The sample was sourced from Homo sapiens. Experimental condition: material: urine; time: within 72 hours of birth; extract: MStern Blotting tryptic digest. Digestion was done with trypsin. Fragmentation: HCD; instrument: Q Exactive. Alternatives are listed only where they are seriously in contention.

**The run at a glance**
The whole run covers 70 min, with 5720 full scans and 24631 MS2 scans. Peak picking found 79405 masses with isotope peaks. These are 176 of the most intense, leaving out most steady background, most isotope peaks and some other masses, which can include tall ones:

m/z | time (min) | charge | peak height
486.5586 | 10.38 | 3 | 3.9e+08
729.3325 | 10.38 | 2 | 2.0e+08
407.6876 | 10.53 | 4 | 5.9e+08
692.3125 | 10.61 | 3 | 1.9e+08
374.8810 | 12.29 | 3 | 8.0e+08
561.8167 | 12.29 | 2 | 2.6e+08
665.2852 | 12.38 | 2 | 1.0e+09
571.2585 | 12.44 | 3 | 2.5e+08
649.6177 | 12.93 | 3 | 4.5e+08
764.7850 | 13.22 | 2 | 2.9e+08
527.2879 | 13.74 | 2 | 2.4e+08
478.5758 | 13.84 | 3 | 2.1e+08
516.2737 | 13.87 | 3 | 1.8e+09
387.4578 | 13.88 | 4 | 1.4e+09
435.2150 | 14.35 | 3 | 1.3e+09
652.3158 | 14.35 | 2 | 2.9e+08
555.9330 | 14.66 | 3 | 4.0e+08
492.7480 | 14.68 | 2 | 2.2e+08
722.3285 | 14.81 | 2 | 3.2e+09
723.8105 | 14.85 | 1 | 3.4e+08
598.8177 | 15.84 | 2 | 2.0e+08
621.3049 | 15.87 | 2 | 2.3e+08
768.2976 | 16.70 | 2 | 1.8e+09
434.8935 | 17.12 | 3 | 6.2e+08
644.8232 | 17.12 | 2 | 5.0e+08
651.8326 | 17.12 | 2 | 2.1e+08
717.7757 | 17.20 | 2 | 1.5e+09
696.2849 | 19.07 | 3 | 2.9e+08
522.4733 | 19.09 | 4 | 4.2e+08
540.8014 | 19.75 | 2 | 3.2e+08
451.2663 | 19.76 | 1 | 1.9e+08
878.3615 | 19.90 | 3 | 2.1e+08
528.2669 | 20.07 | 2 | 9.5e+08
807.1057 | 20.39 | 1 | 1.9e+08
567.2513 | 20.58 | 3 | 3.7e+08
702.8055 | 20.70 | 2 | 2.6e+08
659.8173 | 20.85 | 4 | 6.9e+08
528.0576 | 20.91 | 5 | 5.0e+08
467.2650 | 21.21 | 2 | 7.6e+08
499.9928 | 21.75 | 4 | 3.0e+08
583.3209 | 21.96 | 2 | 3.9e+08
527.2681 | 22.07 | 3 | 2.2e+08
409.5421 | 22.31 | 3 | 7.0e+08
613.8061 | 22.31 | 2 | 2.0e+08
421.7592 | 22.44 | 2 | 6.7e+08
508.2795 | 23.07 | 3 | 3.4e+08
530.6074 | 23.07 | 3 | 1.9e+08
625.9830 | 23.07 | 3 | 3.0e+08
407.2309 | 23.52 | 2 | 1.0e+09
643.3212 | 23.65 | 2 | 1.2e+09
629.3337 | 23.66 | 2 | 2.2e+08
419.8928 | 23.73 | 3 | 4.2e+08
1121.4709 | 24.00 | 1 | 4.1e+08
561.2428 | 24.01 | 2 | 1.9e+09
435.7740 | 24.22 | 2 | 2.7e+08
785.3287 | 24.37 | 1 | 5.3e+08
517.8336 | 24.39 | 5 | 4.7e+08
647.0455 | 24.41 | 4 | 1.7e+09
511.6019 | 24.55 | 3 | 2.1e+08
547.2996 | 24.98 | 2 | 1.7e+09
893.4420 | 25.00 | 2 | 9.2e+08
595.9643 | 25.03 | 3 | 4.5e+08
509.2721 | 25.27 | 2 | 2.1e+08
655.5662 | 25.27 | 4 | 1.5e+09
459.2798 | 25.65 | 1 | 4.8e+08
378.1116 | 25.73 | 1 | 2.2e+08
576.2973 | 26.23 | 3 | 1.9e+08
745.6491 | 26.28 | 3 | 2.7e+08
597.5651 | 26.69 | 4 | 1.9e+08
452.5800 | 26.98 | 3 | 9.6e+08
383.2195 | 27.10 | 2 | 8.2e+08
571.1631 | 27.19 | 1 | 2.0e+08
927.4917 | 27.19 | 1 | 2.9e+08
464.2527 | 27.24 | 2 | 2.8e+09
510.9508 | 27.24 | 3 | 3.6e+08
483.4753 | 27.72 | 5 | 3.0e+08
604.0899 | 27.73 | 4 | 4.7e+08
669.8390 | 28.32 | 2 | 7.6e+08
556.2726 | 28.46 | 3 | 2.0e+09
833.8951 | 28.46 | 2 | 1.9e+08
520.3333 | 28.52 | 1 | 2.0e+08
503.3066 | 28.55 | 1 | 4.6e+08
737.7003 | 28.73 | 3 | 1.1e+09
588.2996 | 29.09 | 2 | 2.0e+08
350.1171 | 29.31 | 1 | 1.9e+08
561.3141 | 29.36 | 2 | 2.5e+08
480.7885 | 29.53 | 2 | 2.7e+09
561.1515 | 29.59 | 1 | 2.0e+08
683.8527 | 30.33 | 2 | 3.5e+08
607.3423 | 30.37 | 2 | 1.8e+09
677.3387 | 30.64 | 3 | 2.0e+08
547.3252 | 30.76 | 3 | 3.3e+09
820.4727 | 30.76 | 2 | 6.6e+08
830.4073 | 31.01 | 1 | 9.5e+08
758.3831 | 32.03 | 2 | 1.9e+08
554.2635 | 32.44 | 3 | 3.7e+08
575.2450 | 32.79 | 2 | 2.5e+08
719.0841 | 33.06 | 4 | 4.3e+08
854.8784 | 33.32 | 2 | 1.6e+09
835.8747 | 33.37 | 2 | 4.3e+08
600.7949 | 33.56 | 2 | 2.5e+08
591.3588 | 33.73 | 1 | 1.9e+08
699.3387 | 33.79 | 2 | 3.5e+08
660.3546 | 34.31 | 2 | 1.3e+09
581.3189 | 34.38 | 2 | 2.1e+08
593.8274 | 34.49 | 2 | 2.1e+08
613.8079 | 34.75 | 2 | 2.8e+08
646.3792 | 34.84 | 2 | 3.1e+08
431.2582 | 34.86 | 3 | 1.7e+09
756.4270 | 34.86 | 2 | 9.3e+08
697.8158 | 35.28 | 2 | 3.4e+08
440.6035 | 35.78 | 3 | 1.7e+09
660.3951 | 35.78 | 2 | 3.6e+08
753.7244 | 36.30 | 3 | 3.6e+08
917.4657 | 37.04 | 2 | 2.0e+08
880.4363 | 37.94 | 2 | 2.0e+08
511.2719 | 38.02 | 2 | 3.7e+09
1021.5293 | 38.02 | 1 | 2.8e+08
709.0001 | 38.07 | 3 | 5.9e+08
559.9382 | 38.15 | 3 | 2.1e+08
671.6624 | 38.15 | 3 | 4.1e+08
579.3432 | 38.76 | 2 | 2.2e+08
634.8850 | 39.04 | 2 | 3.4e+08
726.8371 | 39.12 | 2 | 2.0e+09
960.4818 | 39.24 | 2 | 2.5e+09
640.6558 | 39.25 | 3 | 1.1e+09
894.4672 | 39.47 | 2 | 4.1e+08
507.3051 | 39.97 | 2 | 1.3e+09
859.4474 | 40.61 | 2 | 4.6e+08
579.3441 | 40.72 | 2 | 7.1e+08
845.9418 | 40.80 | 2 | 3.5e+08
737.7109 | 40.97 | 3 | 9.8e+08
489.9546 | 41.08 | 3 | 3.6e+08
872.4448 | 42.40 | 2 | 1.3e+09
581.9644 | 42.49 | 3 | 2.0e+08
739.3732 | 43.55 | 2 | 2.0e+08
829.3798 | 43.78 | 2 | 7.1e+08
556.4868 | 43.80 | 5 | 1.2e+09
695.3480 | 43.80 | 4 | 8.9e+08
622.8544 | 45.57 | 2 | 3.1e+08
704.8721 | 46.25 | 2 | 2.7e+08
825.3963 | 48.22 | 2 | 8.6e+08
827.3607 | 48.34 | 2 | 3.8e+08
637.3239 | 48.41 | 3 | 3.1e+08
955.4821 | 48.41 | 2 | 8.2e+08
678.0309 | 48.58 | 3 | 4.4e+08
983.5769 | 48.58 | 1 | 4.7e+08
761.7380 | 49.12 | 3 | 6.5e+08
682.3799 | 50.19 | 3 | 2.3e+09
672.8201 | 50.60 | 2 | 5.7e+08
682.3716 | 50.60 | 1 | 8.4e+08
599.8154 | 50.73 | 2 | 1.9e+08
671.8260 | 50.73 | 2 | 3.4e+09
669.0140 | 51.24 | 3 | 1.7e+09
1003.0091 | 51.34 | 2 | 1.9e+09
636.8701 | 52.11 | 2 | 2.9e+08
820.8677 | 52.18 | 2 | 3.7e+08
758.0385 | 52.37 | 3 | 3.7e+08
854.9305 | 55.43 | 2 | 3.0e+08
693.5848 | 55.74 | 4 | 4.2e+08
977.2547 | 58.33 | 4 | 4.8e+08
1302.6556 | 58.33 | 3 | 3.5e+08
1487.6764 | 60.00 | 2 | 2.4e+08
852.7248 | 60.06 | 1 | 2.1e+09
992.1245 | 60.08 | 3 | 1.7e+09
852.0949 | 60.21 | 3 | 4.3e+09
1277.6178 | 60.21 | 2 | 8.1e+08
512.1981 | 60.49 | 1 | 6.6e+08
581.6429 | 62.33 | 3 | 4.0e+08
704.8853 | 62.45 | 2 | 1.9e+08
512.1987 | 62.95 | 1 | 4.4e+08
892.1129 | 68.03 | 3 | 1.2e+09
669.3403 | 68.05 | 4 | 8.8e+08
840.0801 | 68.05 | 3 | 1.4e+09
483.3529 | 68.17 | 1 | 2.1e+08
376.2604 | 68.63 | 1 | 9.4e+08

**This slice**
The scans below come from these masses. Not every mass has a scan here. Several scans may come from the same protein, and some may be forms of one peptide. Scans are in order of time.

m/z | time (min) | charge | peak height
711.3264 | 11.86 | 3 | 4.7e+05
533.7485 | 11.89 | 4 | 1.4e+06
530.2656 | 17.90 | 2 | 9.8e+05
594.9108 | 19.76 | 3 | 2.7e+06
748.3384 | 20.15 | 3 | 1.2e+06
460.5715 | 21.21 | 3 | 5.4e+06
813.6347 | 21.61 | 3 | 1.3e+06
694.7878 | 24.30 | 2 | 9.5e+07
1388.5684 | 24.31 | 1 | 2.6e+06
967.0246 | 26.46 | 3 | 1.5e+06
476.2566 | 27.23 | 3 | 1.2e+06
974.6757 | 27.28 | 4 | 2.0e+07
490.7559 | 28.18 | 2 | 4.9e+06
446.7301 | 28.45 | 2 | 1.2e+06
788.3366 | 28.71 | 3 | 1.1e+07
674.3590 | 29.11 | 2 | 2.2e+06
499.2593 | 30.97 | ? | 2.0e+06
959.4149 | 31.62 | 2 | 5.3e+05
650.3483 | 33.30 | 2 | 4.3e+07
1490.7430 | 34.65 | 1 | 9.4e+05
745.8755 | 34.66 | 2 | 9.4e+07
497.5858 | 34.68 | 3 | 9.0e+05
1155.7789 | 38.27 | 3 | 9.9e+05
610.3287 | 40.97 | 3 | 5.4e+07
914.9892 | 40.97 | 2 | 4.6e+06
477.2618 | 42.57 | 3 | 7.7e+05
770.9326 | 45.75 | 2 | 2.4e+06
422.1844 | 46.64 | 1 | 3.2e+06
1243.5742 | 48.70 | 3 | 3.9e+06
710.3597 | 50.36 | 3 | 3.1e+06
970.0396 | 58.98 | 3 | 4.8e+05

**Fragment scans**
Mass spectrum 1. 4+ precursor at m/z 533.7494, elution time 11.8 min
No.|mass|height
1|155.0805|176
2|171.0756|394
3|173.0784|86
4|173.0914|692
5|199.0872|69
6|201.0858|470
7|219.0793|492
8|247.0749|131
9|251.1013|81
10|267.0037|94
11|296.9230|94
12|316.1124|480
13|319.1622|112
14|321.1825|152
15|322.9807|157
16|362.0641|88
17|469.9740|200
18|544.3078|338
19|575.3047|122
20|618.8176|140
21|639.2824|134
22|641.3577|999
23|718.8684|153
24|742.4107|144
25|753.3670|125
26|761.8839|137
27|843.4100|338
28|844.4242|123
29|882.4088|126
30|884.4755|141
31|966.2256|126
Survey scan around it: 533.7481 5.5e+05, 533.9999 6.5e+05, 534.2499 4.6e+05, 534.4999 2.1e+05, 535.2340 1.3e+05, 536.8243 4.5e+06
Possible identities:
1. AEDMYSAQSHQAATPPKDGK | very strong, 99%
Interpreted peaks:
173.0914 → a(2)+
201.0858 → b(2)+
219.0793 → int DM-CO
247.0749 → int DM
251.1013 → int YS
316.1124 → b(3)+
319.1622 → y(3)+
321.1825 → y(6)++
544.3078 → y(5)+
575.3047 → y(11)++
618.8176 → y(12)++
641.3577 → y(6)+
742.4107 → y(7)+
753.3670 → y(15)-NH3++
761.8839 → y(15)++
843.4100 → y(16)++
884.4755 → y(9)+

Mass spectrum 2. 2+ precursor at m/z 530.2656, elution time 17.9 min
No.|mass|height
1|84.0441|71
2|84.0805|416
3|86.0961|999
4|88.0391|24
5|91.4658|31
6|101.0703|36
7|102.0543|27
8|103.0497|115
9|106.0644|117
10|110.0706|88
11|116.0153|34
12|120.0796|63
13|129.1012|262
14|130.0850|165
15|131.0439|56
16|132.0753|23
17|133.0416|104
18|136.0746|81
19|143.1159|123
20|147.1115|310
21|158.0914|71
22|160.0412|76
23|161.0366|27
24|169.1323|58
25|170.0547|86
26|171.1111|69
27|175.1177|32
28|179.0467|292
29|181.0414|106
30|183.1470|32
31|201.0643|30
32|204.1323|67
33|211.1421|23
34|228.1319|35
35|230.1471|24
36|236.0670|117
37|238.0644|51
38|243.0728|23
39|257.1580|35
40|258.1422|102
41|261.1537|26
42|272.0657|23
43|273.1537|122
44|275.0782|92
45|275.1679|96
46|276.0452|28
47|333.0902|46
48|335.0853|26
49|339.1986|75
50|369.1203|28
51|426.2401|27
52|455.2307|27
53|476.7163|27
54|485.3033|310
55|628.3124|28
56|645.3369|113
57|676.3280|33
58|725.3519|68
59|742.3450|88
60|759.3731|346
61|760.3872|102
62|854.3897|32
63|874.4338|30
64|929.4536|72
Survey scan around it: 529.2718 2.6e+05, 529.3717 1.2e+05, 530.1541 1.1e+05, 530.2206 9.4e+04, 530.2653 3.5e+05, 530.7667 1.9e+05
Possible identities:
1. [Carbamyl]-SGINC[Carbamidomethyl]PIQK | strong, 90%
Interpreted peaks:
84.0441 → imm Q-NH3
84.0805 → imm K-NH3
86.0961 → imm L/I
101.0703 → imm Q
103.0497 → a(1)+
129.1012 → y(1)-H2O+
130.0850 → y(1)-NH3+
131.0439 → b(1)+
133.0416 → imm C(cam)
143.1159 → int GI-CO
147.1115 → y(1)+
170.0547 → b(2)-H2O+
171.1111 → int GI
183.1470 → int PI-CO
211.1421 → int PI
228.1319 → int IN
257.1580 → y(2)-H2O+
258.1422 → y(2)-NH3+
273.1537 → a(3)+
275.0782 → int NC[Carbamidomethyl]
275.1679 → y(2)+
339.1986 → int PIQ
485.3033 → y(4)+
628.3124 → y(5)-NH3+
645.3369 → y(5)+
742.3450 → y(6)-NH3+
759.3731 → y(6)+

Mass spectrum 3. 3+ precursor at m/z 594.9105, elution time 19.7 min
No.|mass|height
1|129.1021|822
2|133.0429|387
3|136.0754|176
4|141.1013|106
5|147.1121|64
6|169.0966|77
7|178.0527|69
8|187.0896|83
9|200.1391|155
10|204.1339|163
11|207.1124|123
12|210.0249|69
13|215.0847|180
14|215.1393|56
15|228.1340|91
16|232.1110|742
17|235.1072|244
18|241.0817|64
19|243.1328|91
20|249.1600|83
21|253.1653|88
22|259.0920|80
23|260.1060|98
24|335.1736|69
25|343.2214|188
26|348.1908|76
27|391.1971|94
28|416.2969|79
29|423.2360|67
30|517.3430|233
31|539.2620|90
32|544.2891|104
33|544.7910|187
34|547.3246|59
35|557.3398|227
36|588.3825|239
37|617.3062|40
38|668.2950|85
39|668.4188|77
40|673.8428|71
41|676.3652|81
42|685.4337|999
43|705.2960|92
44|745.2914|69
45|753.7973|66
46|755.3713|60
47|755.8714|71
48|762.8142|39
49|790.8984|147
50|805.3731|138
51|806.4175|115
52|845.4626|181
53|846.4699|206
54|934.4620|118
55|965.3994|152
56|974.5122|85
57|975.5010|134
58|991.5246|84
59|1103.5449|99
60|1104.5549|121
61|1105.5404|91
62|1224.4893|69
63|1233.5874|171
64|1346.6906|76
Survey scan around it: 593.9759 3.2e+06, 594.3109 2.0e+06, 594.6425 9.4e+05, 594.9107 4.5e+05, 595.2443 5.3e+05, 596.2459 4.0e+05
Possible identities:
1. C[Carbamidomethyl]VNGQC[Carbamidomethyl]VC[Carbamidomethyl]HEGFMGK | very strong, 99%
Interpreted peaks:
129.1021 → y(1)-H2O+
133.0429 → a(1)+
147.1121 → y(1)+
204.1339 → y(2)+
232.1110 → a(2)+
260.1060 → b(2)+
335.1736 → y(3)+
539.2620 → y(5)+
668.2950 → y(6)+
705.2960 → y(12)++
753.7973 → y(13)-NH3++
805.3731 → y(7)+
965.3994 → y(8)+
1224.4893 → y(10)+
Looks chimeric with: AKAYLEEEC[Carbamidomethyl]PATLRK (3+), giving b(2)+ 200.1391, y(3)+ 416.2969, y(4)+ 517.3430, b(5)+ 547.3246, y(5)+ 588.3825, b(6)+ 676.3652, y(6)+ 685.4337, y(7)+ 845.4626, y(8)+ 974.5122, y(9)+ 1103.5449

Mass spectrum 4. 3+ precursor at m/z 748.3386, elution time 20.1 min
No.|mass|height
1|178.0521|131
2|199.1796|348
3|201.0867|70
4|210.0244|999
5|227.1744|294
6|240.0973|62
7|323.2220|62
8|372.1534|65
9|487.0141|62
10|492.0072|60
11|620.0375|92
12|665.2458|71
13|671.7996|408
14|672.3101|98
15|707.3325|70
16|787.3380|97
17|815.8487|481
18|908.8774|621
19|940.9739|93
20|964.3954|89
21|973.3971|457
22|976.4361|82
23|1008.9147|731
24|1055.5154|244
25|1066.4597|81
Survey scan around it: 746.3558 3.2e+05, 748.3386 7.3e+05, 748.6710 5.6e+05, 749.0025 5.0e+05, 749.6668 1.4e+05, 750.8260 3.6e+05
Possible identities:
1. LLAEGEGC[Carbamidomethyl]APC[Carbamidomethyl]RPEEC[Carbamidomethyl]AAPR | strong, 90%
Interpreted peaks:
199.1796 → a(2)+
201.0867 → int AE
227.1744 → b(2)+
671.7996 → y(11)++
787.3380 → y(13)++
815.8487 → y(14)++
908.8774 → y(16)++
964.3954 → y(17)-H2O++
973.3971 → y(17)++
1008.9147 → y(18)++

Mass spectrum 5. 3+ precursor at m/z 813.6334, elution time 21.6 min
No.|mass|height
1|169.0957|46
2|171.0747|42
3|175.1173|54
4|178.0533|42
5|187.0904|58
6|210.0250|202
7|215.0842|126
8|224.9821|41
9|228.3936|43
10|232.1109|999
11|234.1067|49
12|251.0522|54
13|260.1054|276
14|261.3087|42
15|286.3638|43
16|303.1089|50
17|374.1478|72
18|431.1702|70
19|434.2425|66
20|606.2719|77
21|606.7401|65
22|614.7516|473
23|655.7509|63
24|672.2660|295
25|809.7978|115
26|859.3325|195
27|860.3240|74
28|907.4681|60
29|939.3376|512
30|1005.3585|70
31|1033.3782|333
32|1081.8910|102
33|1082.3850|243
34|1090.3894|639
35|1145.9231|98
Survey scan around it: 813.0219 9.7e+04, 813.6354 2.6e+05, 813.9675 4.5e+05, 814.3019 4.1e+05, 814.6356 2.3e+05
Possible identities:
1. C[Carbamidomethyl]VNGMC[Carbamidomethyl]VC[Carbamidomethyl]DDGYTGEDC[Carbamidomethyl]RDR | very strong, 99%
Interpreted peaks:
175.1173 → y(1)+
232.1109 → a(2)+
260.1054 → b(2)+
303.1089 → int NGM
374.1478 → b(3)+
431.1702 → b(4)+
606.2719 → y(4)+
614.7516 → y(10)++
672.2660 → y(11)++
809.7978 → y(13)++
859.3325 → y(14)++
939.3376 → y(15)++
1033.3782 → y(17)++
1081.8910 → y(18)-NH3++
1082.3850 → y(18)-NH3++ isotope
1090.3894 → y(18)++

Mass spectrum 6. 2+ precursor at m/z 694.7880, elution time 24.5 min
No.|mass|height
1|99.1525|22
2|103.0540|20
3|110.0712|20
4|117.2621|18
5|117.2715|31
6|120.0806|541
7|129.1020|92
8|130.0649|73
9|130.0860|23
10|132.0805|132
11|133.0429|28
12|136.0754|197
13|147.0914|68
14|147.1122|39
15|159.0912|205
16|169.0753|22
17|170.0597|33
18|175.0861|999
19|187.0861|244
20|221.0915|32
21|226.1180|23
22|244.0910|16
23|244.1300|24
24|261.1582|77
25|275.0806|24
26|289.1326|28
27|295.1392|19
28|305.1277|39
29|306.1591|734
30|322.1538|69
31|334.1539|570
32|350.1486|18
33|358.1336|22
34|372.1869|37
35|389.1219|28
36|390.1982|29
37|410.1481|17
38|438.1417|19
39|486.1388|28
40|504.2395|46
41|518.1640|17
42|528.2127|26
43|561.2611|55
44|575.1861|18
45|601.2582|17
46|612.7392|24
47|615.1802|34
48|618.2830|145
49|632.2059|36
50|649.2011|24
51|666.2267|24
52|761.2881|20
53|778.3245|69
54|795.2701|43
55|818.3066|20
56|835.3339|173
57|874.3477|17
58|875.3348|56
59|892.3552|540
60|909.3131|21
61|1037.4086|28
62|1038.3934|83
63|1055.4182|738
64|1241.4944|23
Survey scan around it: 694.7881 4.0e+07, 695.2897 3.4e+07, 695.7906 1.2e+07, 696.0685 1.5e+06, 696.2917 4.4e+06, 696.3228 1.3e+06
Possible identities:
1. FWYGGC[Carbamidomethyl]GGNENK | very strong, 99%
Interpreted peaks:
120.0806 → imm F
129.1020 → y(1)-H2O+
130.0860 → y(1)-NH3+
133.0429 → imm C(cam)
136.0754 → imm Y
147.1122 → y(1)+
159.0912 → imm W
221.0915 → int YG
244.0910 → int NE
244.1300 → y(2)-NH3+
261.1582 → y(2)+
275.0806 → int GGC[Carbamidomethyl]
306.1591 → a(2)+
322.1538 → int WY-CO
334.1539 → b(2)+
350.1486 → int WY
358.1336 → int NEN
372.1869 → y(3)-H2O+
389.1219 → int C[Carbamidomethyl]GGN
390.1982 → y(3)+
438.1417 → int YGGC[Carbamidomethyl]
504.2395 → y(4)+
528.2127 → y(10)++
561.2611 → y(5)+
601.2582 → y(6)-NH3+
612.7392 → y(11)-NH3++
618.2830 → y(6)+
761.2881 → y(7)-NH3+
818.3066 → y(8)-NH3+
835.3339 → y(8)+
874.3477 → y(9)-H2O+
875.3348 → y(9)-NH3+
892.3552 → y(9)+
1037.4086 → y(10)-H2O+
1038.3934 → y(10)-NH3+
1055.4182 → y(10)+
1241.4944 → y(11)+

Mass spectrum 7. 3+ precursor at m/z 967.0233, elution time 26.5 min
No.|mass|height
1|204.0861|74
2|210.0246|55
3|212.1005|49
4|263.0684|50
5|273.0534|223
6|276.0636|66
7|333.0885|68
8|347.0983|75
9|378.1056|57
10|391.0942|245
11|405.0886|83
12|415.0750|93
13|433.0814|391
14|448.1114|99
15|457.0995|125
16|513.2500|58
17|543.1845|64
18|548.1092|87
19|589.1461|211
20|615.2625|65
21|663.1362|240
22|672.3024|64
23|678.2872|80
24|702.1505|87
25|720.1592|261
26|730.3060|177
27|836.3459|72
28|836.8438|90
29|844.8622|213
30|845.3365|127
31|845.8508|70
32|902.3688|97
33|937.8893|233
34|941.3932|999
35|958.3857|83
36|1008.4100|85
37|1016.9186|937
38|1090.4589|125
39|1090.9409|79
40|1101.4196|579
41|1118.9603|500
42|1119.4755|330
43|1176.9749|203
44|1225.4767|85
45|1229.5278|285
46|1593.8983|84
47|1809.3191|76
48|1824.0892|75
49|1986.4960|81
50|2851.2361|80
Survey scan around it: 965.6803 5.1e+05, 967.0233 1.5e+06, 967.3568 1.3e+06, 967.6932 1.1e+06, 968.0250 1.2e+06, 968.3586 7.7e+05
Possible identities:
1. C[Pyro-carbamidomethyl]EC[Carbamidomethyl]DDGFTGADC[Carbamidomethyl]GELKC[Carbamidomethyl]PNGC[Carbamidomethyl]SGHGR | moderate, 75%
2. another sequence or form | very weak, 25%
Interpreted peaks:
212.1005 → int PN
273.0534 → b(2)+
276.0636 → int C[Carbamidomethyl]D
347.0983 → int ADC[Carbamidomethyl]
405.0886 → a(3)+
415.0750 → b(3)-H2O+
433.0814 → b(3)+
448.1114 → int C[Carbamidomethyl]DDG
513.2500 → y(5)+
548.1092 → b(4)+
615.2625 → y(11)++
663.1362 → b(5)+
702.1505 → b(6)-H2O+
720.1592 → b(6)+
730.3060 → y(7)+
836.3459 → y(15)-NH3++
836.8438 → y(15)-NH3++ isotope
844.8622 → y(15)++
902.3688 → y(16)++
937.8893 → y(17)++
941.3932 → y(9)+
1008.4100 → y(19)-NH3++
1016.9186 → y(19)++
1090.4589 → y(20)++
1101.4196 → y(10)+
1118.9603 → y(21)++
1225.4767 → y(23)-NH3++
1229.5278 → y(11)+

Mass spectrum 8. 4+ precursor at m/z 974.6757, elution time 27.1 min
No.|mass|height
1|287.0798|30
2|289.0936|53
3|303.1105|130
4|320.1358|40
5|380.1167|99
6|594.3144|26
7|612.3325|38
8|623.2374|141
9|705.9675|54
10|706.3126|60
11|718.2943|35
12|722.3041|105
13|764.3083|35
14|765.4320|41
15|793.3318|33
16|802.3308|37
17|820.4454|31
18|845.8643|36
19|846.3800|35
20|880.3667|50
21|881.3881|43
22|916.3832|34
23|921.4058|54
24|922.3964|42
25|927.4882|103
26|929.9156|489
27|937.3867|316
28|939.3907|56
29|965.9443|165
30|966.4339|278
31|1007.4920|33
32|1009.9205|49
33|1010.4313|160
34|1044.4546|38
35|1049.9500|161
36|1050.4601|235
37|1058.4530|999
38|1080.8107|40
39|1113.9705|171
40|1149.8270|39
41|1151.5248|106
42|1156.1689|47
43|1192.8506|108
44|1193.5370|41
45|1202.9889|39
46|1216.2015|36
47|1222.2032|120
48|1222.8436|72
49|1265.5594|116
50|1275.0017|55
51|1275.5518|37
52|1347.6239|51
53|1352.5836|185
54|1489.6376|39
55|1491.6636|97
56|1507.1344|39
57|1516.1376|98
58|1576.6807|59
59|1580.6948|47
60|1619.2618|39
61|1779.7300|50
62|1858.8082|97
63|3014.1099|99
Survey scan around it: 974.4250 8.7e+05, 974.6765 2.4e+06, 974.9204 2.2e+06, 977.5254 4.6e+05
Possible identities:
1. AC[Carbamidomethyl]AQGTFKPLSGEGSC[Carbamidomethyl]QPC[Carbamidomethyl]PANSHSNTIGSAVC[Carbamidomethyl]QC[Carbamidomethyl]R as its M+1 isotope | moderate, 75%
2. AC[Carbamidomethyl]AQGTFKPLSGEGSC[Carbamidomethyl]Q[Deamidated]PC[Carbamidomethyl]PANSHSNTIGSAVC[Carbamidomethyl]QC[Carbamidomethyl]R | very weak, 15%
The 1 Da shift has two readings: isotope or deamidation.
Interpreted peaks (first sequence):
289.0936 → int C[Carbamidomethyl]Q
303.1105 → b(3)+
623.2374 → y(4)+
705.9675 → y(19)+++
718.2943 → b(7)-H2O+
722.3041 → y(5)+
793.3318 → y(6)+
845.8643 → y(15)++
846.3800 → b(8)-H2O+
880.3667 → y(7)+
881.3881 → y(16)++
921.4058 → y(17)-NH3++
929.9156 → y(17)++
937.3867 → y(8)+
1009.9205 → y(18)++
1010.4313 → b(19)-NH3++
1049.9500 → y(19)-NH3++
1050.4601 → y(9)+
1058.4530 → y(19)++
1113.9705 → y(20)-NH3++
1151.5248 → y(10)+
1265.5594 → y(11)+
1347.6239 → b(13)+
1352.5836 → y(12)+
1489.6376 → y(13)+
1491.6636 → b(15)+
1507.1344 → y(28)-H2O++
1516.1376 → y(28)++
1576.6807 → y(14)+
1779.7300 → b(17)+
1858.8082 → y(17)+

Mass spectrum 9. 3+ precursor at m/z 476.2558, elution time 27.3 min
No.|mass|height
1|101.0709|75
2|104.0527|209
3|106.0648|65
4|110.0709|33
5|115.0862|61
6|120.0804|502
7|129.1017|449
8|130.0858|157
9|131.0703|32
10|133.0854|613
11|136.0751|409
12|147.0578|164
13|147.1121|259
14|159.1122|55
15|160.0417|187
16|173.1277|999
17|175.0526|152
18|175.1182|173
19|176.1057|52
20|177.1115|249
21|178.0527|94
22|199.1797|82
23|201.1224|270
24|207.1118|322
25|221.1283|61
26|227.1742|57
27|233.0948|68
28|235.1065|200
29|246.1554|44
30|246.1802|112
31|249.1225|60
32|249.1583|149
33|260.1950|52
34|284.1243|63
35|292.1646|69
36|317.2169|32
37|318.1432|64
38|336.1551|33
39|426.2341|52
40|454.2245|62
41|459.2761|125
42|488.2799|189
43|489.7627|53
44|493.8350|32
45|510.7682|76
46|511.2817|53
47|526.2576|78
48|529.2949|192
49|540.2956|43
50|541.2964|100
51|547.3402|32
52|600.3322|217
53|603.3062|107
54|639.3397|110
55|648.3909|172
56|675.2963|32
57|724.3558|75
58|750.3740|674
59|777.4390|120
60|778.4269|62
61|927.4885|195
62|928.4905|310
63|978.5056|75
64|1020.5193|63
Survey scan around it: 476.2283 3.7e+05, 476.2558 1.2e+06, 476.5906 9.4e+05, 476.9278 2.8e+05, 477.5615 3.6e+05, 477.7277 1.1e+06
Possible identities:
1. VTFTSNIQSKSSK | moderate, 75%
2. another sequence or form | very weak, 25%
Interpreted peaks:
101.0709 → imm Q
120.0804 → imm F
129.1017 → y(1)-H2O+
130.0858 → y(1)-NH3+
147.1121 → y(1)+
173.1277 → a(2)+
201.1224 → b(2)+
318.1432 → int FTS-H2O
336.1551 → int FTS
489.7627 → y(9)++
540.2956 → y(10)++
777.4390 → y(7)+
978.5056 → b(9)+

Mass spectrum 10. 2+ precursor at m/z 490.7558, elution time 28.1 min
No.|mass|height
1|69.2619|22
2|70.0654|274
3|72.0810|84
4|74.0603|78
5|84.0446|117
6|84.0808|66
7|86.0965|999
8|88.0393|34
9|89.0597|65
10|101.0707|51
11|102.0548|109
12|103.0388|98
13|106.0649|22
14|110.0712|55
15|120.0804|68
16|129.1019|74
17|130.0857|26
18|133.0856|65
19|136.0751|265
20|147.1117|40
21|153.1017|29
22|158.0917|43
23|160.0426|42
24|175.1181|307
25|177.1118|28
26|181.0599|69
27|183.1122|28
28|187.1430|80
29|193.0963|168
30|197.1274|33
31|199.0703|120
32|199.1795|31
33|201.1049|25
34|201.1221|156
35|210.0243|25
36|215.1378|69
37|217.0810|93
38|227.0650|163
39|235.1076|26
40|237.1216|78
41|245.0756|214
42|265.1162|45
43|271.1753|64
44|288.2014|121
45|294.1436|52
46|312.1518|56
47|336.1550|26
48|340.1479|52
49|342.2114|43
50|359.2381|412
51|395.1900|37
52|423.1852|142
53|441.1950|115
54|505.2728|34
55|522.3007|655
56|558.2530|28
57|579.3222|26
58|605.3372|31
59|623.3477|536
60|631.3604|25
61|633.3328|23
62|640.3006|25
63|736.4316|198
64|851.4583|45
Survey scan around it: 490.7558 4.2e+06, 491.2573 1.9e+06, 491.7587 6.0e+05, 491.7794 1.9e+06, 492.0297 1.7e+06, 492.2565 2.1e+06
Possible identities:
1. EDLTYALR | very strong, 99%
Interpreted peaks:
74.0603 → imm T
84.0446 → imm E-H2O
86.0965 → imm L/I
88.0393 → imm D
102.0548 → a(1)+
136.0751 → imm Y
158.0917 → y(1)-NH3+
175.1181 → y(1)+
187.1430 → int LT-CO
197.1274 → int LT-H2O
215.1378 → int LT
217.0810 → a(2)+
227.0650 → b(2)-H2O+
235.1076 → int YA
237.1216 → int TY-CO
245.0756 → b(2)+
265.1162 → int TY
271.1753 → y(2)-NH3+
288.2014 → y(2)+
336.1550 → int TYA
340.1479 → b(3)-H2O+
342.2114 → y(3)-NH3+
359.2381 → y(3)+
441.1950 → b(4)-H2O+
505.2728 → y(4)-NH3+
522.3007 → y(4)+
605.3372 → y(5)-H2O+
623.3477 → y(5)+
736.4316 → y(6)+
851.4583 → y(7)+

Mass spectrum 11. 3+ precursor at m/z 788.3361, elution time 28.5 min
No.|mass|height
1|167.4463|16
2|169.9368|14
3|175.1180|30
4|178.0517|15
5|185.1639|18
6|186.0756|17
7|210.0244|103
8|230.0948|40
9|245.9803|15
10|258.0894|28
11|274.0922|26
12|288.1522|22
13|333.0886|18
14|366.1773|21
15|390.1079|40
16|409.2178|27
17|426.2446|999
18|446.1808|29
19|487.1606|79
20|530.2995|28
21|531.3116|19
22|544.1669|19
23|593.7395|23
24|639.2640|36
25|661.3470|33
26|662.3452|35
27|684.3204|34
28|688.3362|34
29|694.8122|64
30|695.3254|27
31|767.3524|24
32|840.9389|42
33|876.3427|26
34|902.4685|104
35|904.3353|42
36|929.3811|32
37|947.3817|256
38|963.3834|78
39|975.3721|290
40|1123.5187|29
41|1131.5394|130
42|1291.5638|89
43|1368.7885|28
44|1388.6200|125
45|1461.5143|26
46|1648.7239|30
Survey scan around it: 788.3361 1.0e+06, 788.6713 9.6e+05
Possible identities:
1. EC[Carbamidomethyl]RPGGSC[Carbamidomethyl]APC[Carbamidomethyl]GGDLTFDPGPR | strong, 90%
Interpreted peaks:
175.1180 → y(1)+
230.0948 → int PC[Carbamidomethyl]-CO
258.0894 → int PC[Carbamidomethyl]
390.1079 → int C[Carbamidomethyl]GGD
409.2178 → y(4)-NH3+
426.2446 → y(4)+
446.1808 → b(3)+
487.1606 → int PC[Carbamidomethyl]GGD
639.2640 → b(6)-H2O+
688.3362 → y(6)+
694.8122 → y(13)++
876.3427 → a(8)+
902.4685 → y(8)+
904.3353 → b(8)+
947.3817 → a(9)+
975.3721 → b(9)+
1131.5394 → y(11)+
1291.5638 → y(12)+
1388.6200 → y(13)+
1461.5143 → b(14)+

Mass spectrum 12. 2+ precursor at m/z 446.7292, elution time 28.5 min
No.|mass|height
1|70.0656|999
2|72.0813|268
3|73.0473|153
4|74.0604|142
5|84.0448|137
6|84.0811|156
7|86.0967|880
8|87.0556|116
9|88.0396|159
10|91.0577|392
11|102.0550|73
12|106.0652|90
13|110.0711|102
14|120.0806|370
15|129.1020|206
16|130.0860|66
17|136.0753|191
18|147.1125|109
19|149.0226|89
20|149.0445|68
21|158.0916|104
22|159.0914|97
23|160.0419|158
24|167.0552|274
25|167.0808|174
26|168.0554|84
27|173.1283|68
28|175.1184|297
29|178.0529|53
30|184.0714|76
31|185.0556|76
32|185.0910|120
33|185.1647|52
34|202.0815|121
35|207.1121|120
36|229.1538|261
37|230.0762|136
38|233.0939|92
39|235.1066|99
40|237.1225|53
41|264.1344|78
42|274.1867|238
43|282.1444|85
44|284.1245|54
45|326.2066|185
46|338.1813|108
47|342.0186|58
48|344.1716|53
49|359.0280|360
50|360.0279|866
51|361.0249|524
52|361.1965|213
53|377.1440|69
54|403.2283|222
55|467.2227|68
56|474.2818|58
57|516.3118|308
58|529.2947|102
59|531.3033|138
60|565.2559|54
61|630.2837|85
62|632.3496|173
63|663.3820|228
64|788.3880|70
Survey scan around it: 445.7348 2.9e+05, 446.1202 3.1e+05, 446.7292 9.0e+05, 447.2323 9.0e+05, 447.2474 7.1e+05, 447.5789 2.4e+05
Possible identities:
1. NDFLEVR | very strong, 99%
Interpreted peaks:
72.0813 → imm V
84.0448 → imm E-H2O
86.0967 → imm L/I
87.0556 → a(1)+
88.0396 → imm D
102.0550 → imm E
120.0806 → imm F
158.0916 → y(1)-NH3+
175.1184 → y(1)+
202.0815 → a(2)+
230.0762 → b(2)+
274.1867 → y(2)+
377.1440 → b(3)+
403.2283 → y(3)+
516.3118 → y(4)+
663.3820 → y(5)+

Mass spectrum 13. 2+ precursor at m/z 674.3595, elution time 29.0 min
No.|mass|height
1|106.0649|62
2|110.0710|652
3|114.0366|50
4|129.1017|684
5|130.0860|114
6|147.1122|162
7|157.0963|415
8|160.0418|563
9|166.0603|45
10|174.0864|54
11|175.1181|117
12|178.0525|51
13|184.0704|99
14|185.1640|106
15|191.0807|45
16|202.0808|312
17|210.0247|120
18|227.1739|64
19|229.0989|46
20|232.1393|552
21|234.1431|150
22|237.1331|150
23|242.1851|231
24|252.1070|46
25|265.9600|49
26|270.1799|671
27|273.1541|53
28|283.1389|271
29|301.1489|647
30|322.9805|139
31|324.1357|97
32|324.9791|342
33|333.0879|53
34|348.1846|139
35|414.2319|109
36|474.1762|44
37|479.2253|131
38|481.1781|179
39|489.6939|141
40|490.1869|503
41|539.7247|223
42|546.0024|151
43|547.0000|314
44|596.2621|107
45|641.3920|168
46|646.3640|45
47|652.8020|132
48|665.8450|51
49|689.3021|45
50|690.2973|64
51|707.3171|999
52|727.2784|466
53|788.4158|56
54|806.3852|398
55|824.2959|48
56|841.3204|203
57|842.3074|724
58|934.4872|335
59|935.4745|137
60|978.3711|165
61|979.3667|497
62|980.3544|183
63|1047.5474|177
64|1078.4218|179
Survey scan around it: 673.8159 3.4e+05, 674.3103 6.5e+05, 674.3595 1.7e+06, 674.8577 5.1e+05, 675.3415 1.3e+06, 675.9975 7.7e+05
Possible identities:
1. NSVIKVPMMNSK | very strong, 99%
Interpreted peaks:
129.1017 → y(1)-H2O+
130.0860 → y(1)-NH3+
147.1122 → y(1)+
174.0864 → a(2)+
184.0704 → b(2)-H2O+
202.0808 → b(2)+
234.1431 → y(2)+
273.1541 → a(3)+
283.1389 → b(3)-H2O+
301.1489 → b(3)+
348.1846 → y(3)+
414.2319 → b(4)+
479.2253 → y(4)+
641.3920 → b(6)+
665.8450 → precursor-NH3++
689.3021 → y(6)-H2O+
690.2973 → y(6)-NH3+
707.3171 → y(6)+
806.3852 → y(7)+
934.4872 → y(8)+

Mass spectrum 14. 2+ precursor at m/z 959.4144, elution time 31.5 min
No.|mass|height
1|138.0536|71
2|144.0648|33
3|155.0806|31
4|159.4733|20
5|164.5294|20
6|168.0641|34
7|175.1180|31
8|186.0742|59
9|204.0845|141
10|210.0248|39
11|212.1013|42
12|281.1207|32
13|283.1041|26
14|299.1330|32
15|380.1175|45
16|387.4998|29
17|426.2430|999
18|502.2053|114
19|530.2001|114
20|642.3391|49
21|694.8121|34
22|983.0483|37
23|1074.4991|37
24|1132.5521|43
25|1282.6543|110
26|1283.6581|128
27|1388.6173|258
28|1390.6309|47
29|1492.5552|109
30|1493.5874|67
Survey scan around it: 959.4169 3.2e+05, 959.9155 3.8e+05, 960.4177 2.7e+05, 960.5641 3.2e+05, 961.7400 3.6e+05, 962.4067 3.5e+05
Relative to scan 11, the neutral mass is about 445.17 Da lighter. Shared peaks include scan 11's y(1)+, y(4)+, y(13)+ and y(13)++. Moved by the same mass: that scan's b(9)+ to 530.2001 (b(6)+ here).
Possible identities:
1. PGGSC[Carbamidomethyl]APC[Carbamidomethyl]GGDLTFDPGPR | strong, 90%
Interpreted peaks:
155.0806 → b(2)+
175.1180 → y(1)+
212.1013 → b(3)+
281.1207 → b(4)-H2O+
299.1330 → b(4)+
426.2430 → y(4)+
502.2053 → a(6)+
530.2001 → b(6)+
694.8121 → y(13)++
1388.6173 → y(13)+

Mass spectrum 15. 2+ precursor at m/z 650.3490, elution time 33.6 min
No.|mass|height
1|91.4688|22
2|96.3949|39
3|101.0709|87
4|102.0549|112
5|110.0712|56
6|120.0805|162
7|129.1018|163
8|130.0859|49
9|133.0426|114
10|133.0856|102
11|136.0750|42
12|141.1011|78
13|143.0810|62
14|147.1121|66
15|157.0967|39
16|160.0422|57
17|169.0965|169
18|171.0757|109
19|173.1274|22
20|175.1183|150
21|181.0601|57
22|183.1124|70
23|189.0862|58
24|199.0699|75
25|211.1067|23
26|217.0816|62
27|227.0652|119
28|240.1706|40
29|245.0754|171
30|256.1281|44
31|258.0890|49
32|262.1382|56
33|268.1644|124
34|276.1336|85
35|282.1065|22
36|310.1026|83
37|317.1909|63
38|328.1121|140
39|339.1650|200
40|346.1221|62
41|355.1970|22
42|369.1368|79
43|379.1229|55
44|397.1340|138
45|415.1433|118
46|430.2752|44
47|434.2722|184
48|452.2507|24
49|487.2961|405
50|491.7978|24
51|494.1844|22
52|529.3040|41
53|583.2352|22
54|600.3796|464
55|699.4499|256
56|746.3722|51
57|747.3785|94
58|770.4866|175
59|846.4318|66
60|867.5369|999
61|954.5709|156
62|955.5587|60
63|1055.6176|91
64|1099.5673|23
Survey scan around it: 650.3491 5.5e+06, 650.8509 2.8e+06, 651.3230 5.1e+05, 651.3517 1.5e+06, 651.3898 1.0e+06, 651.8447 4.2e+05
Possible identities:
1. EDTSPAVLGLAAR | very strong, 99%
Interpreted peaks:
102.0549 → a(1)+
141.1011 → int PA-CO
143.0810 → int AA
169.0965 → int PA
171.0757 → int TS-H2O
175.1183 → y(1)+
189.0862 → int TS
217.0816 → a(2)+
227.0652 → b(2)-H2O+
245.0754 → b(2)+
256.1281 → int SPA
268.1644 → int PAV
317.1909 → y(3)+
328.1121 → b(3)-H2O+
346.1221 → b(3)+
355.1970 → int SPAV
415.1433 → b(4)-H2O+
430.2752 → y(4)+
434.2722 → y(9)++
487.2961 → y(5)+
583.2352 → b(6)-H2O+
600.3796 → y(6)+
699.4499 → y(7)+
770.4866 → y(8)+
867.5369 → y(9)+
954.5709 → y(10)+
1055.6176 → y(11)+

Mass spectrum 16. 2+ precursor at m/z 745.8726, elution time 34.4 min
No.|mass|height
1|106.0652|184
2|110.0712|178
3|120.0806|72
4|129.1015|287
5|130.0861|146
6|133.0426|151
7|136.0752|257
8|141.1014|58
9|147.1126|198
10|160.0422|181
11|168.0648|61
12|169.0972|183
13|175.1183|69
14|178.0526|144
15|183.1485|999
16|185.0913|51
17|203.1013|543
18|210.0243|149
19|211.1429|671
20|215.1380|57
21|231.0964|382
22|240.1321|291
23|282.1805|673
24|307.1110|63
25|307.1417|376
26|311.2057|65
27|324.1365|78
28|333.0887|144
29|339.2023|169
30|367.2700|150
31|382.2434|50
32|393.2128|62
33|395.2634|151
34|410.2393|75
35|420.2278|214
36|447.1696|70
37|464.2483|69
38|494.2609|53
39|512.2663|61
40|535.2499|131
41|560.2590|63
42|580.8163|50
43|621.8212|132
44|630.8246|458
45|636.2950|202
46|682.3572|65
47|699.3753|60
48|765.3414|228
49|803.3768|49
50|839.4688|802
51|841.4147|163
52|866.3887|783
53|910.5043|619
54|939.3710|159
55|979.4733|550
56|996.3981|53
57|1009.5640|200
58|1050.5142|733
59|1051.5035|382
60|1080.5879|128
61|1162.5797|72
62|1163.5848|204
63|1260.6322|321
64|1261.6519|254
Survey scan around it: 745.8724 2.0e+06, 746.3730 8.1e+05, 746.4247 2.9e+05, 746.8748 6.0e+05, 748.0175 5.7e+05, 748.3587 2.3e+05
Possible identities:
1. TEPLALTETDIC[Carbamidomethyl]K | very strong, 99%
Interpreted peaks:
129.1015 → y(1)-H2O+
130.0861 → y(1)-NH3+
133.0426 → imm C(cam)
147.1126 → y(1)+
203.1013 → a(2)+
231.0964 → b(2)+
282.1805 → int PLA
307.1417 → y(2)+
395.2634 → int PLAL
420.2278 → y(3)+
447.1696 → int TETD
494.2609 → b(5)-H2O+
512.2663 → b(5)+
535.2499 → y(4)+
621.8212 → y(11)-H2O++
630.8246 → y(11)++
636.2950 → y(5)+
765.3414 → y(6)+
866.3887 → y(7)+
979.4733 → y(8)+
1050.5142 → y(9)+
1163.5848 → y(10)+
1260.6322 → y(11)+

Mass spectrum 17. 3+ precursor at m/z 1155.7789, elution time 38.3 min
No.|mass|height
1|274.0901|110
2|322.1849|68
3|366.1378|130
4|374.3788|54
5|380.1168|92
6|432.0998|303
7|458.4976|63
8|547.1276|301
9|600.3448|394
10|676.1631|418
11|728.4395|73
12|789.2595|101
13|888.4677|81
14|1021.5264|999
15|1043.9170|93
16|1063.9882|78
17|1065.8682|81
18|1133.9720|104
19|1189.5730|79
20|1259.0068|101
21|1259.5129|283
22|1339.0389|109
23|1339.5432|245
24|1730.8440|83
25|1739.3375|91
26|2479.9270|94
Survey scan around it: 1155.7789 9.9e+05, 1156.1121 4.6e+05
Possible identities:
1. C[Carbamidomethyl]Q[Ammonia-loss]C[Carbamidomethyl]DELC[Carbamidomethyl]SYYQSC[Carbamidomethyl]C[Carbamidomethyl]TDYTAEC[Carbamidomethyl]KPQVTR | weak, 40%
2. another sequence or form | weak, 60%
Interpreted peaks:
432.0998 → b(3)+
547.1276 → b(4)+
600.3448 → y(5)+
676.1631 → b(5)+
728.4395 → y(6)+
789.2595 → b(6)+
888.4677 → y(7)+
1043.9170 → y(17)-NH3++
1133.9720 → y(18)++
1259.0068 → y(20)++
1259.5129 → y(20)++ isotope
1339.0389 → y(21)++
1339.5432 → y(21)++ isotope

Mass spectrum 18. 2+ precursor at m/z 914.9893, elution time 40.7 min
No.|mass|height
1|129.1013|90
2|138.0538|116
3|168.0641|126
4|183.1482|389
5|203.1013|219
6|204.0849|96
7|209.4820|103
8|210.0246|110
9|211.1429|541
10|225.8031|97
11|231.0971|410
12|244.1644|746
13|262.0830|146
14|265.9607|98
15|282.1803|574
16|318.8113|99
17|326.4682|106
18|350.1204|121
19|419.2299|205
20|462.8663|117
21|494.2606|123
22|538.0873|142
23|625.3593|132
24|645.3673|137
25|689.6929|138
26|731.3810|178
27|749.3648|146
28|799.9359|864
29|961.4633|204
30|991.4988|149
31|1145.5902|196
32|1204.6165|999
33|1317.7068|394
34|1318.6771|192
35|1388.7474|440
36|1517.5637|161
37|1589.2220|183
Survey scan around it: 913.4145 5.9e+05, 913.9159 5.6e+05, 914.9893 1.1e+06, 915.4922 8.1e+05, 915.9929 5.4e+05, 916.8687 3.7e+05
Compared with scan 16, this peptide measures about 338.23 Da heavier. Shared peaks include that scan's b(2)+. Shifted by that mass, divided by the ion's charge: scan 16's y(2)+ to 645.3673 (y(5)+ here), y(7)+ to 1204.6165 (y(10)+ here), y(8)+ to 1317.7068 (y(11)+ here), y(9)+ to 1388.7474 (y(12)+ here), y(11)++ to 799.9359 (y(14)++ here).
Possible identities:
1. TEPLALTETDIC[Carbamidomethyl]KLPK | strong, 90%
Interpreted peaks:
129.1013 → y(1)-H2O+
183.1482 → int PL-CO
203.1013 → a(2)+
211.1429 → int PL
231.0971 → b(2)+
244.1644 → y(2)+
282.1803 → int PLA
494.2606 → b(5)-H2O+
625.3593 → b(6)+
645.3673 → y(5)+
799.9359 → y(14)++
1204.6165 → y(10)+
1317.7068 → y(11)+
1388.7474 → y(12)+

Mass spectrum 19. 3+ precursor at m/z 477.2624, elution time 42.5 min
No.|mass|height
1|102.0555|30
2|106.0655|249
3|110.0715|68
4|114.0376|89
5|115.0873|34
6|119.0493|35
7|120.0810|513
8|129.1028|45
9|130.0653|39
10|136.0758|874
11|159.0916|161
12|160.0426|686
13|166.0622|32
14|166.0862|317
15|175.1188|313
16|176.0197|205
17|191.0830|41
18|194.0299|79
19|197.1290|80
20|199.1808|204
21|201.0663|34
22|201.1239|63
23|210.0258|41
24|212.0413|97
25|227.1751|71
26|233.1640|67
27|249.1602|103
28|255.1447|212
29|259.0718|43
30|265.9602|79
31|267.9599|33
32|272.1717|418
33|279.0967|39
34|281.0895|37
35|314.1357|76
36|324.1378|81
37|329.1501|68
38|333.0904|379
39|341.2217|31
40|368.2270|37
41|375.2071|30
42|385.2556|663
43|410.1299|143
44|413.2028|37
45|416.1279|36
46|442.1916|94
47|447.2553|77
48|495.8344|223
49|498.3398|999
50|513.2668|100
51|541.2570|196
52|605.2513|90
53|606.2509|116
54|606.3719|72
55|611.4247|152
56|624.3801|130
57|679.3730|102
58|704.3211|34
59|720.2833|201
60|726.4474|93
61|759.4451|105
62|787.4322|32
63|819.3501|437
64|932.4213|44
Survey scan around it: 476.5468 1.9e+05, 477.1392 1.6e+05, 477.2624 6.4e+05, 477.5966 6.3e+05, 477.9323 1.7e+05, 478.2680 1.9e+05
Possible identities:
1. VPSEGAYDIILPR | very strong, 99%
Interpreted peaks:
102.0555 → imm E
136.0758 → imm Y
175.1188 → y(1)+
197.1290 → b(2)+
199.1808 → int II-CO
227.1751 → int II
255.1447 → y(2)-NH3+
272.1717 → y(2)+
279.0967 → int YD
314.1357 → int PSE
368.2270 → y(3)-NH3+
385.2556 → y(3)+
413.2028 → b(4)+
442.1916 → int PSEGA
498.3398 → y(4)+
513.2668 → a(6)+
541.2570 → b(6)+
611.4247 → y(5)+
704.3211 → b(7)+
726.4474 → y(6)+
819.3501 → b(8)+

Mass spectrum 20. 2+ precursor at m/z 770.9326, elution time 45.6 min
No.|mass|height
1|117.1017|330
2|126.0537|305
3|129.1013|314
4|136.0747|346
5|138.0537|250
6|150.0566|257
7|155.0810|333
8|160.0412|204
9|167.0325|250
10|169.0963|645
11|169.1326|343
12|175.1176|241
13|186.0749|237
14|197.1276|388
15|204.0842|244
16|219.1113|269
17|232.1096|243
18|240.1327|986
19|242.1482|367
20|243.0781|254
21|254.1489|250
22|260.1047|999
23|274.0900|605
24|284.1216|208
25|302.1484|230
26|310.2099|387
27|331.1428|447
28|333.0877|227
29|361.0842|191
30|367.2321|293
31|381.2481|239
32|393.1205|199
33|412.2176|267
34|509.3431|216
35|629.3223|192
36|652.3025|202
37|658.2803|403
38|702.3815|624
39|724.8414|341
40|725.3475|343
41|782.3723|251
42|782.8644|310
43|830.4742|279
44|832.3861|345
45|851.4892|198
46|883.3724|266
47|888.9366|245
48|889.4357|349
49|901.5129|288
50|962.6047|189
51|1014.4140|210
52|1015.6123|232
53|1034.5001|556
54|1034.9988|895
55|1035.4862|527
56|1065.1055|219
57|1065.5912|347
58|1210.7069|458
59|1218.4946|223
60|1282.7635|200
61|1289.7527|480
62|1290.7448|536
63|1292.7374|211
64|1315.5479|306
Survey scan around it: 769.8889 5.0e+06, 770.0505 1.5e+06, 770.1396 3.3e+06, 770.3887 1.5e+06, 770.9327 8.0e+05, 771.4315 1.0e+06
Possible identities:
1. VC[Carbamidomethyl]APVLAKPGVISVM | very strong, 99%
Interpreted peaks:
150.0566 → y(1)+
232.1096 → a(2)+
260.1047 → b(2)+
331.1428 → b(3)+
702.3815 → y(7)+
830.4742 → y(8)+
901.5129 → y(9)+
1210.7069 → y(12)+
1292.7374 → b(13)+

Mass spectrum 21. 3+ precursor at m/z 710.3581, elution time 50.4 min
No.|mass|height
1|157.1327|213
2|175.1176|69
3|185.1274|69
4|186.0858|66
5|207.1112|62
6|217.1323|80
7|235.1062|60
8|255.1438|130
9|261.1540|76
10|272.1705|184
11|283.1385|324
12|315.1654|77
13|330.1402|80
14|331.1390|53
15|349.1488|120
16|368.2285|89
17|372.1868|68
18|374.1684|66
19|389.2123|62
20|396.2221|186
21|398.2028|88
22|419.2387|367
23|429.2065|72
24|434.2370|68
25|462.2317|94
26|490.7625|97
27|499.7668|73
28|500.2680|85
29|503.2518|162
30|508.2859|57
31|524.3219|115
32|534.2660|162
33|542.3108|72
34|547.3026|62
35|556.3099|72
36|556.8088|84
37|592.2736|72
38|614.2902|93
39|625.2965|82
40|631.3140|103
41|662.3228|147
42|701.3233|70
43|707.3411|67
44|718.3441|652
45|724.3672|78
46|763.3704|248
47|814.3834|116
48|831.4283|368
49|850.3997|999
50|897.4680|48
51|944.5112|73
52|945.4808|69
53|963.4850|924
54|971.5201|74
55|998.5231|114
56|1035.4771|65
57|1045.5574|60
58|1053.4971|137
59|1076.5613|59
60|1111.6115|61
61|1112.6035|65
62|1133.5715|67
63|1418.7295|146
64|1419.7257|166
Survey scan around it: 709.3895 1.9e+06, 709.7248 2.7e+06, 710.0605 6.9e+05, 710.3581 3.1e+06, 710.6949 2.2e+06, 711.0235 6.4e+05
Possible identities:
1. FSNLYVGTNGIISTQDFPR | very strong, 99%
Interpreted peaks:
175.1176 → y(1)+
207.1112 → a(2)+
235.1062 → b(2)+
255.1438 → y(2)-NH3+
272.1705 → y(2)+
315.1654 → int SNL
330.1402 → int GTNG
331.1390 → b(3)-H2O+
349.1488 → b(3)+
372.1868 → int VGTN
419.2387 → y(3)+
434.2370 → a(4)+
462.2317 → b(4)+
534.2660 → y(4)+
625.2965 → b(5)+
662.3228 → y(5)+
707.3411 → b(6)-NH3+
724.3672 → b(6)+
763.3704 → y(6)+
850.3997 → y(7)+
945.4808 → y(8)-H2O+
963.4850 → y(8)+
1035.4771 → b(10)-H2O+
1053.4971 → b(10)+
1076.5613 → y(9)+

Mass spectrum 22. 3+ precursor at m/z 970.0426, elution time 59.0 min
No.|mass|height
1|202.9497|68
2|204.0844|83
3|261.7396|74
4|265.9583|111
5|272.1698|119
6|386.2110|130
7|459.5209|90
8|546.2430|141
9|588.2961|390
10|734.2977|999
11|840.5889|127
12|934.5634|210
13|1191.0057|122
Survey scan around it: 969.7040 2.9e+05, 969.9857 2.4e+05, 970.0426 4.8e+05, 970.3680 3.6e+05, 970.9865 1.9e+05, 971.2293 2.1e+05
Possible identities:
1. EC[Carbamidomethyl]MLC[Carbamidomethyl]LGALWDEC[Carbamidomethyl]C[Carbamidomethyl]DC[Carbamidomethyl]VGMC[Carbamidomethyl]NPR as its M+2 isotope | weak, 60%
2. another sequence or form | weak, 40%
Interpreted peaks:
272.1698 → y(2)+
386.2110 → y(3)+
546.2430 → y(4)+
734.2977 → y(6)+

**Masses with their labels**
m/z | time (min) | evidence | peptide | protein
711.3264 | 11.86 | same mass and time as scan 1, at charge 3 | AEDMYSAQSHQAATPPKDGK | GPRC5C
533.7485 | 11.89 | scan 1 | AEDMYSAQSHQAATPPKDGK | GPRC5C
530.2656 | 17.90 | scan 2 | [Carbamyl]-SGINC[Carbamidomethyl]PIQK | NPC2
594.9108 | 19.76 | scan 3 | C[Carbamidomethyl]VNGQC[Carbamidomethyl]VC[Carbamidomethyl]HEGFMGK | TNC
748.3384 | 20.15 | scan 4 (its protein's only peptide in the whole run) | LLAEGEGC[Carbamidomethyl]APC[Carbamidomethyl]RPEEC[Carbamidomethyl]AAPR | KAZALD1 (rests on one peptide)
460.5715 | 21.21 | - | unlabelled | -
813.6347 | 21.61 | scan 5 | C[Carbamidomethyl]VNGMC[Carbamidomethyl]VC[Carbamidomethyl]DDGYTGEDC[Carbamidomethyl]RDR | TNC
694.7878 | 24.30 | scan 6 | FWYGGC[Carbamidomethyl]GGNENK | COL6A3
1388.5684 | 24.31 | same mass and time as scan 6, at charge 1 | FWYGGC[Carbamidomethyl]GGNENK | COL6A3
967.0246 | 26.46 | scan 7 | C[Pyro-carbamidomethyl]EC[Carbamidomethyl]DDGFTGADC[Carbamidomethyl]GELKC[Carbamidomethyl]PNGC[Carbamidomethyl]SGHGR (uncertain) | TNC, if the peptide is right
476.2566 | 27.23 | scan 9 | VTFTSNIQSKSSK (uncertain) | NPC2, if the peptide is right
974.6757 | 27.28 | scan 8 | AC[Carbamidomethyl]AQGTFKPLSGEGSC[Carbamidomethyl]QPC[Carbamidomethyl]PANSHSNTIGSAVC[Carbamidomethyl]QC[Carbamidomethyl]R as its M+1 isotope (uncertain) | EPHB4
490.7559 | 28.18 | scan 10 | EDLTYALR | EPHB4
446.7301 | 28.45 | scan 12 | NDFLEVR | CUBN (or a close relative)
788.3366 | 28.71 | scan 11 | EC[Carbamidomethyl]RPGGSC[Carbamidomethyl]APC[Carbamidomethyl]GGDLTFDPGPR | EPHB4
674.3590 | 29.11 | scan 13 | NSVIKVPMMNSK | SERPING1
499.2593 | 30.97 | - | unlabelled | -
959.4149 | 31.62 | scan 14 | PGGSC[Carbamidomethyl]APC[Carbamidomethyl]GGDLTFDPGPR | EPHB4
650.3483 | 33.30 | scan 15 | EDTSPAVLGLAAR | NID2
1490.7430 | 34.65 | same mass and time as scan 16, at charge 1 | TEPLALTETDIC[Carbamidomethyl]K | COL6A3
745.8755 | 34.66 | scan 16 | TEPLALTETDIC[Carbamidomethyl]K | COL6A3
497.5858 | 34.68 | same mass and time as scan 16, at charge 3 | TEPLALTETDIC[Carbamidomethyl]K | COL6A3
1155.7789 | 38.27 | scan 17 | C[Carbamidomethyl]Q[Ammonia-loss]C[Carbamidomethyl]DELC[Carbamidomethyl]SYYQSC[Carbamidomethyl]C[Carbamidomethyl]TDYTAEC[Carbamidomethyl]KPQVTR (only a guess) | VTN, if the peptide is right
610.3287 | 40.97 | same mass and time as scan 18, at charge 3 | TEPLALTETDIC[Carbamidomethyl]KLPK | COL6A3
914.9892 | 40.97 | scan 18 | TEPLALTETDIC[Carbamidomethyl]KLPK | COL6A3
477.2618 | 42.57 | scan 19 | VPSEGAYDIILPR | GPRC5C
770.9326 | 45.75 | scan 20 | VC[Carbamidomethyl]APVLAKPGVISVM | COL6A3
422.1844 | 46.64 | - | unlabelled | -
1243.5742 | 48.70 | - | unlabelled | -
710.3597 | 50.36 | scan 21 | FSNLYVGTNGIISTQDFPR | NID2
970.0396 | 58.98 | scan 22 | EC[Carbamidomethyl]MLC[Carbamidomethyl]LGALWDEC[Carbamidomethyl]C[Carbamidomethyl]DC[Carbamidomethyl]VGMC[Carbamidomethyl]NPR as its M+2 isotope (uncertain) | TWSG1, if the peptide is right

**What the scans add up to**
- Scans 1 and 19: 2 peptides of G-protein coupled receptor family C group 5 member C (GPRC5C, Q9NQ84). These scans cover residues 381-393 and 410-429 of its 441 residues.
- Scans 3 and 5: 2 peptides of Tenascin (TNC, P24821). These scans cover residues 480-499 and 542-556 of its 2201 residues. Scan 7 may belong here too.
- Scans 6, 16, 18 and 20: 4 peptides of Collagen alpha-3(VI) chain (COL6A3, P12111). These scans cover residues 3101-3116, 3140-3151 and 3161-3175 of its 3177 residues.
- Scans 8, 10, 11 and 14: 4 peptides of Ephrin type-B receptor 4 (EPHB4, P54760). These scans cover residues 270-305, 353-360 and 363-384 of its 987 residues.
- Scans 15 and 21: 2 peptides of Nidogen-2 (NID2, Q14112). These scans cover residues 72-90 and 126-138 of its 1375 residues.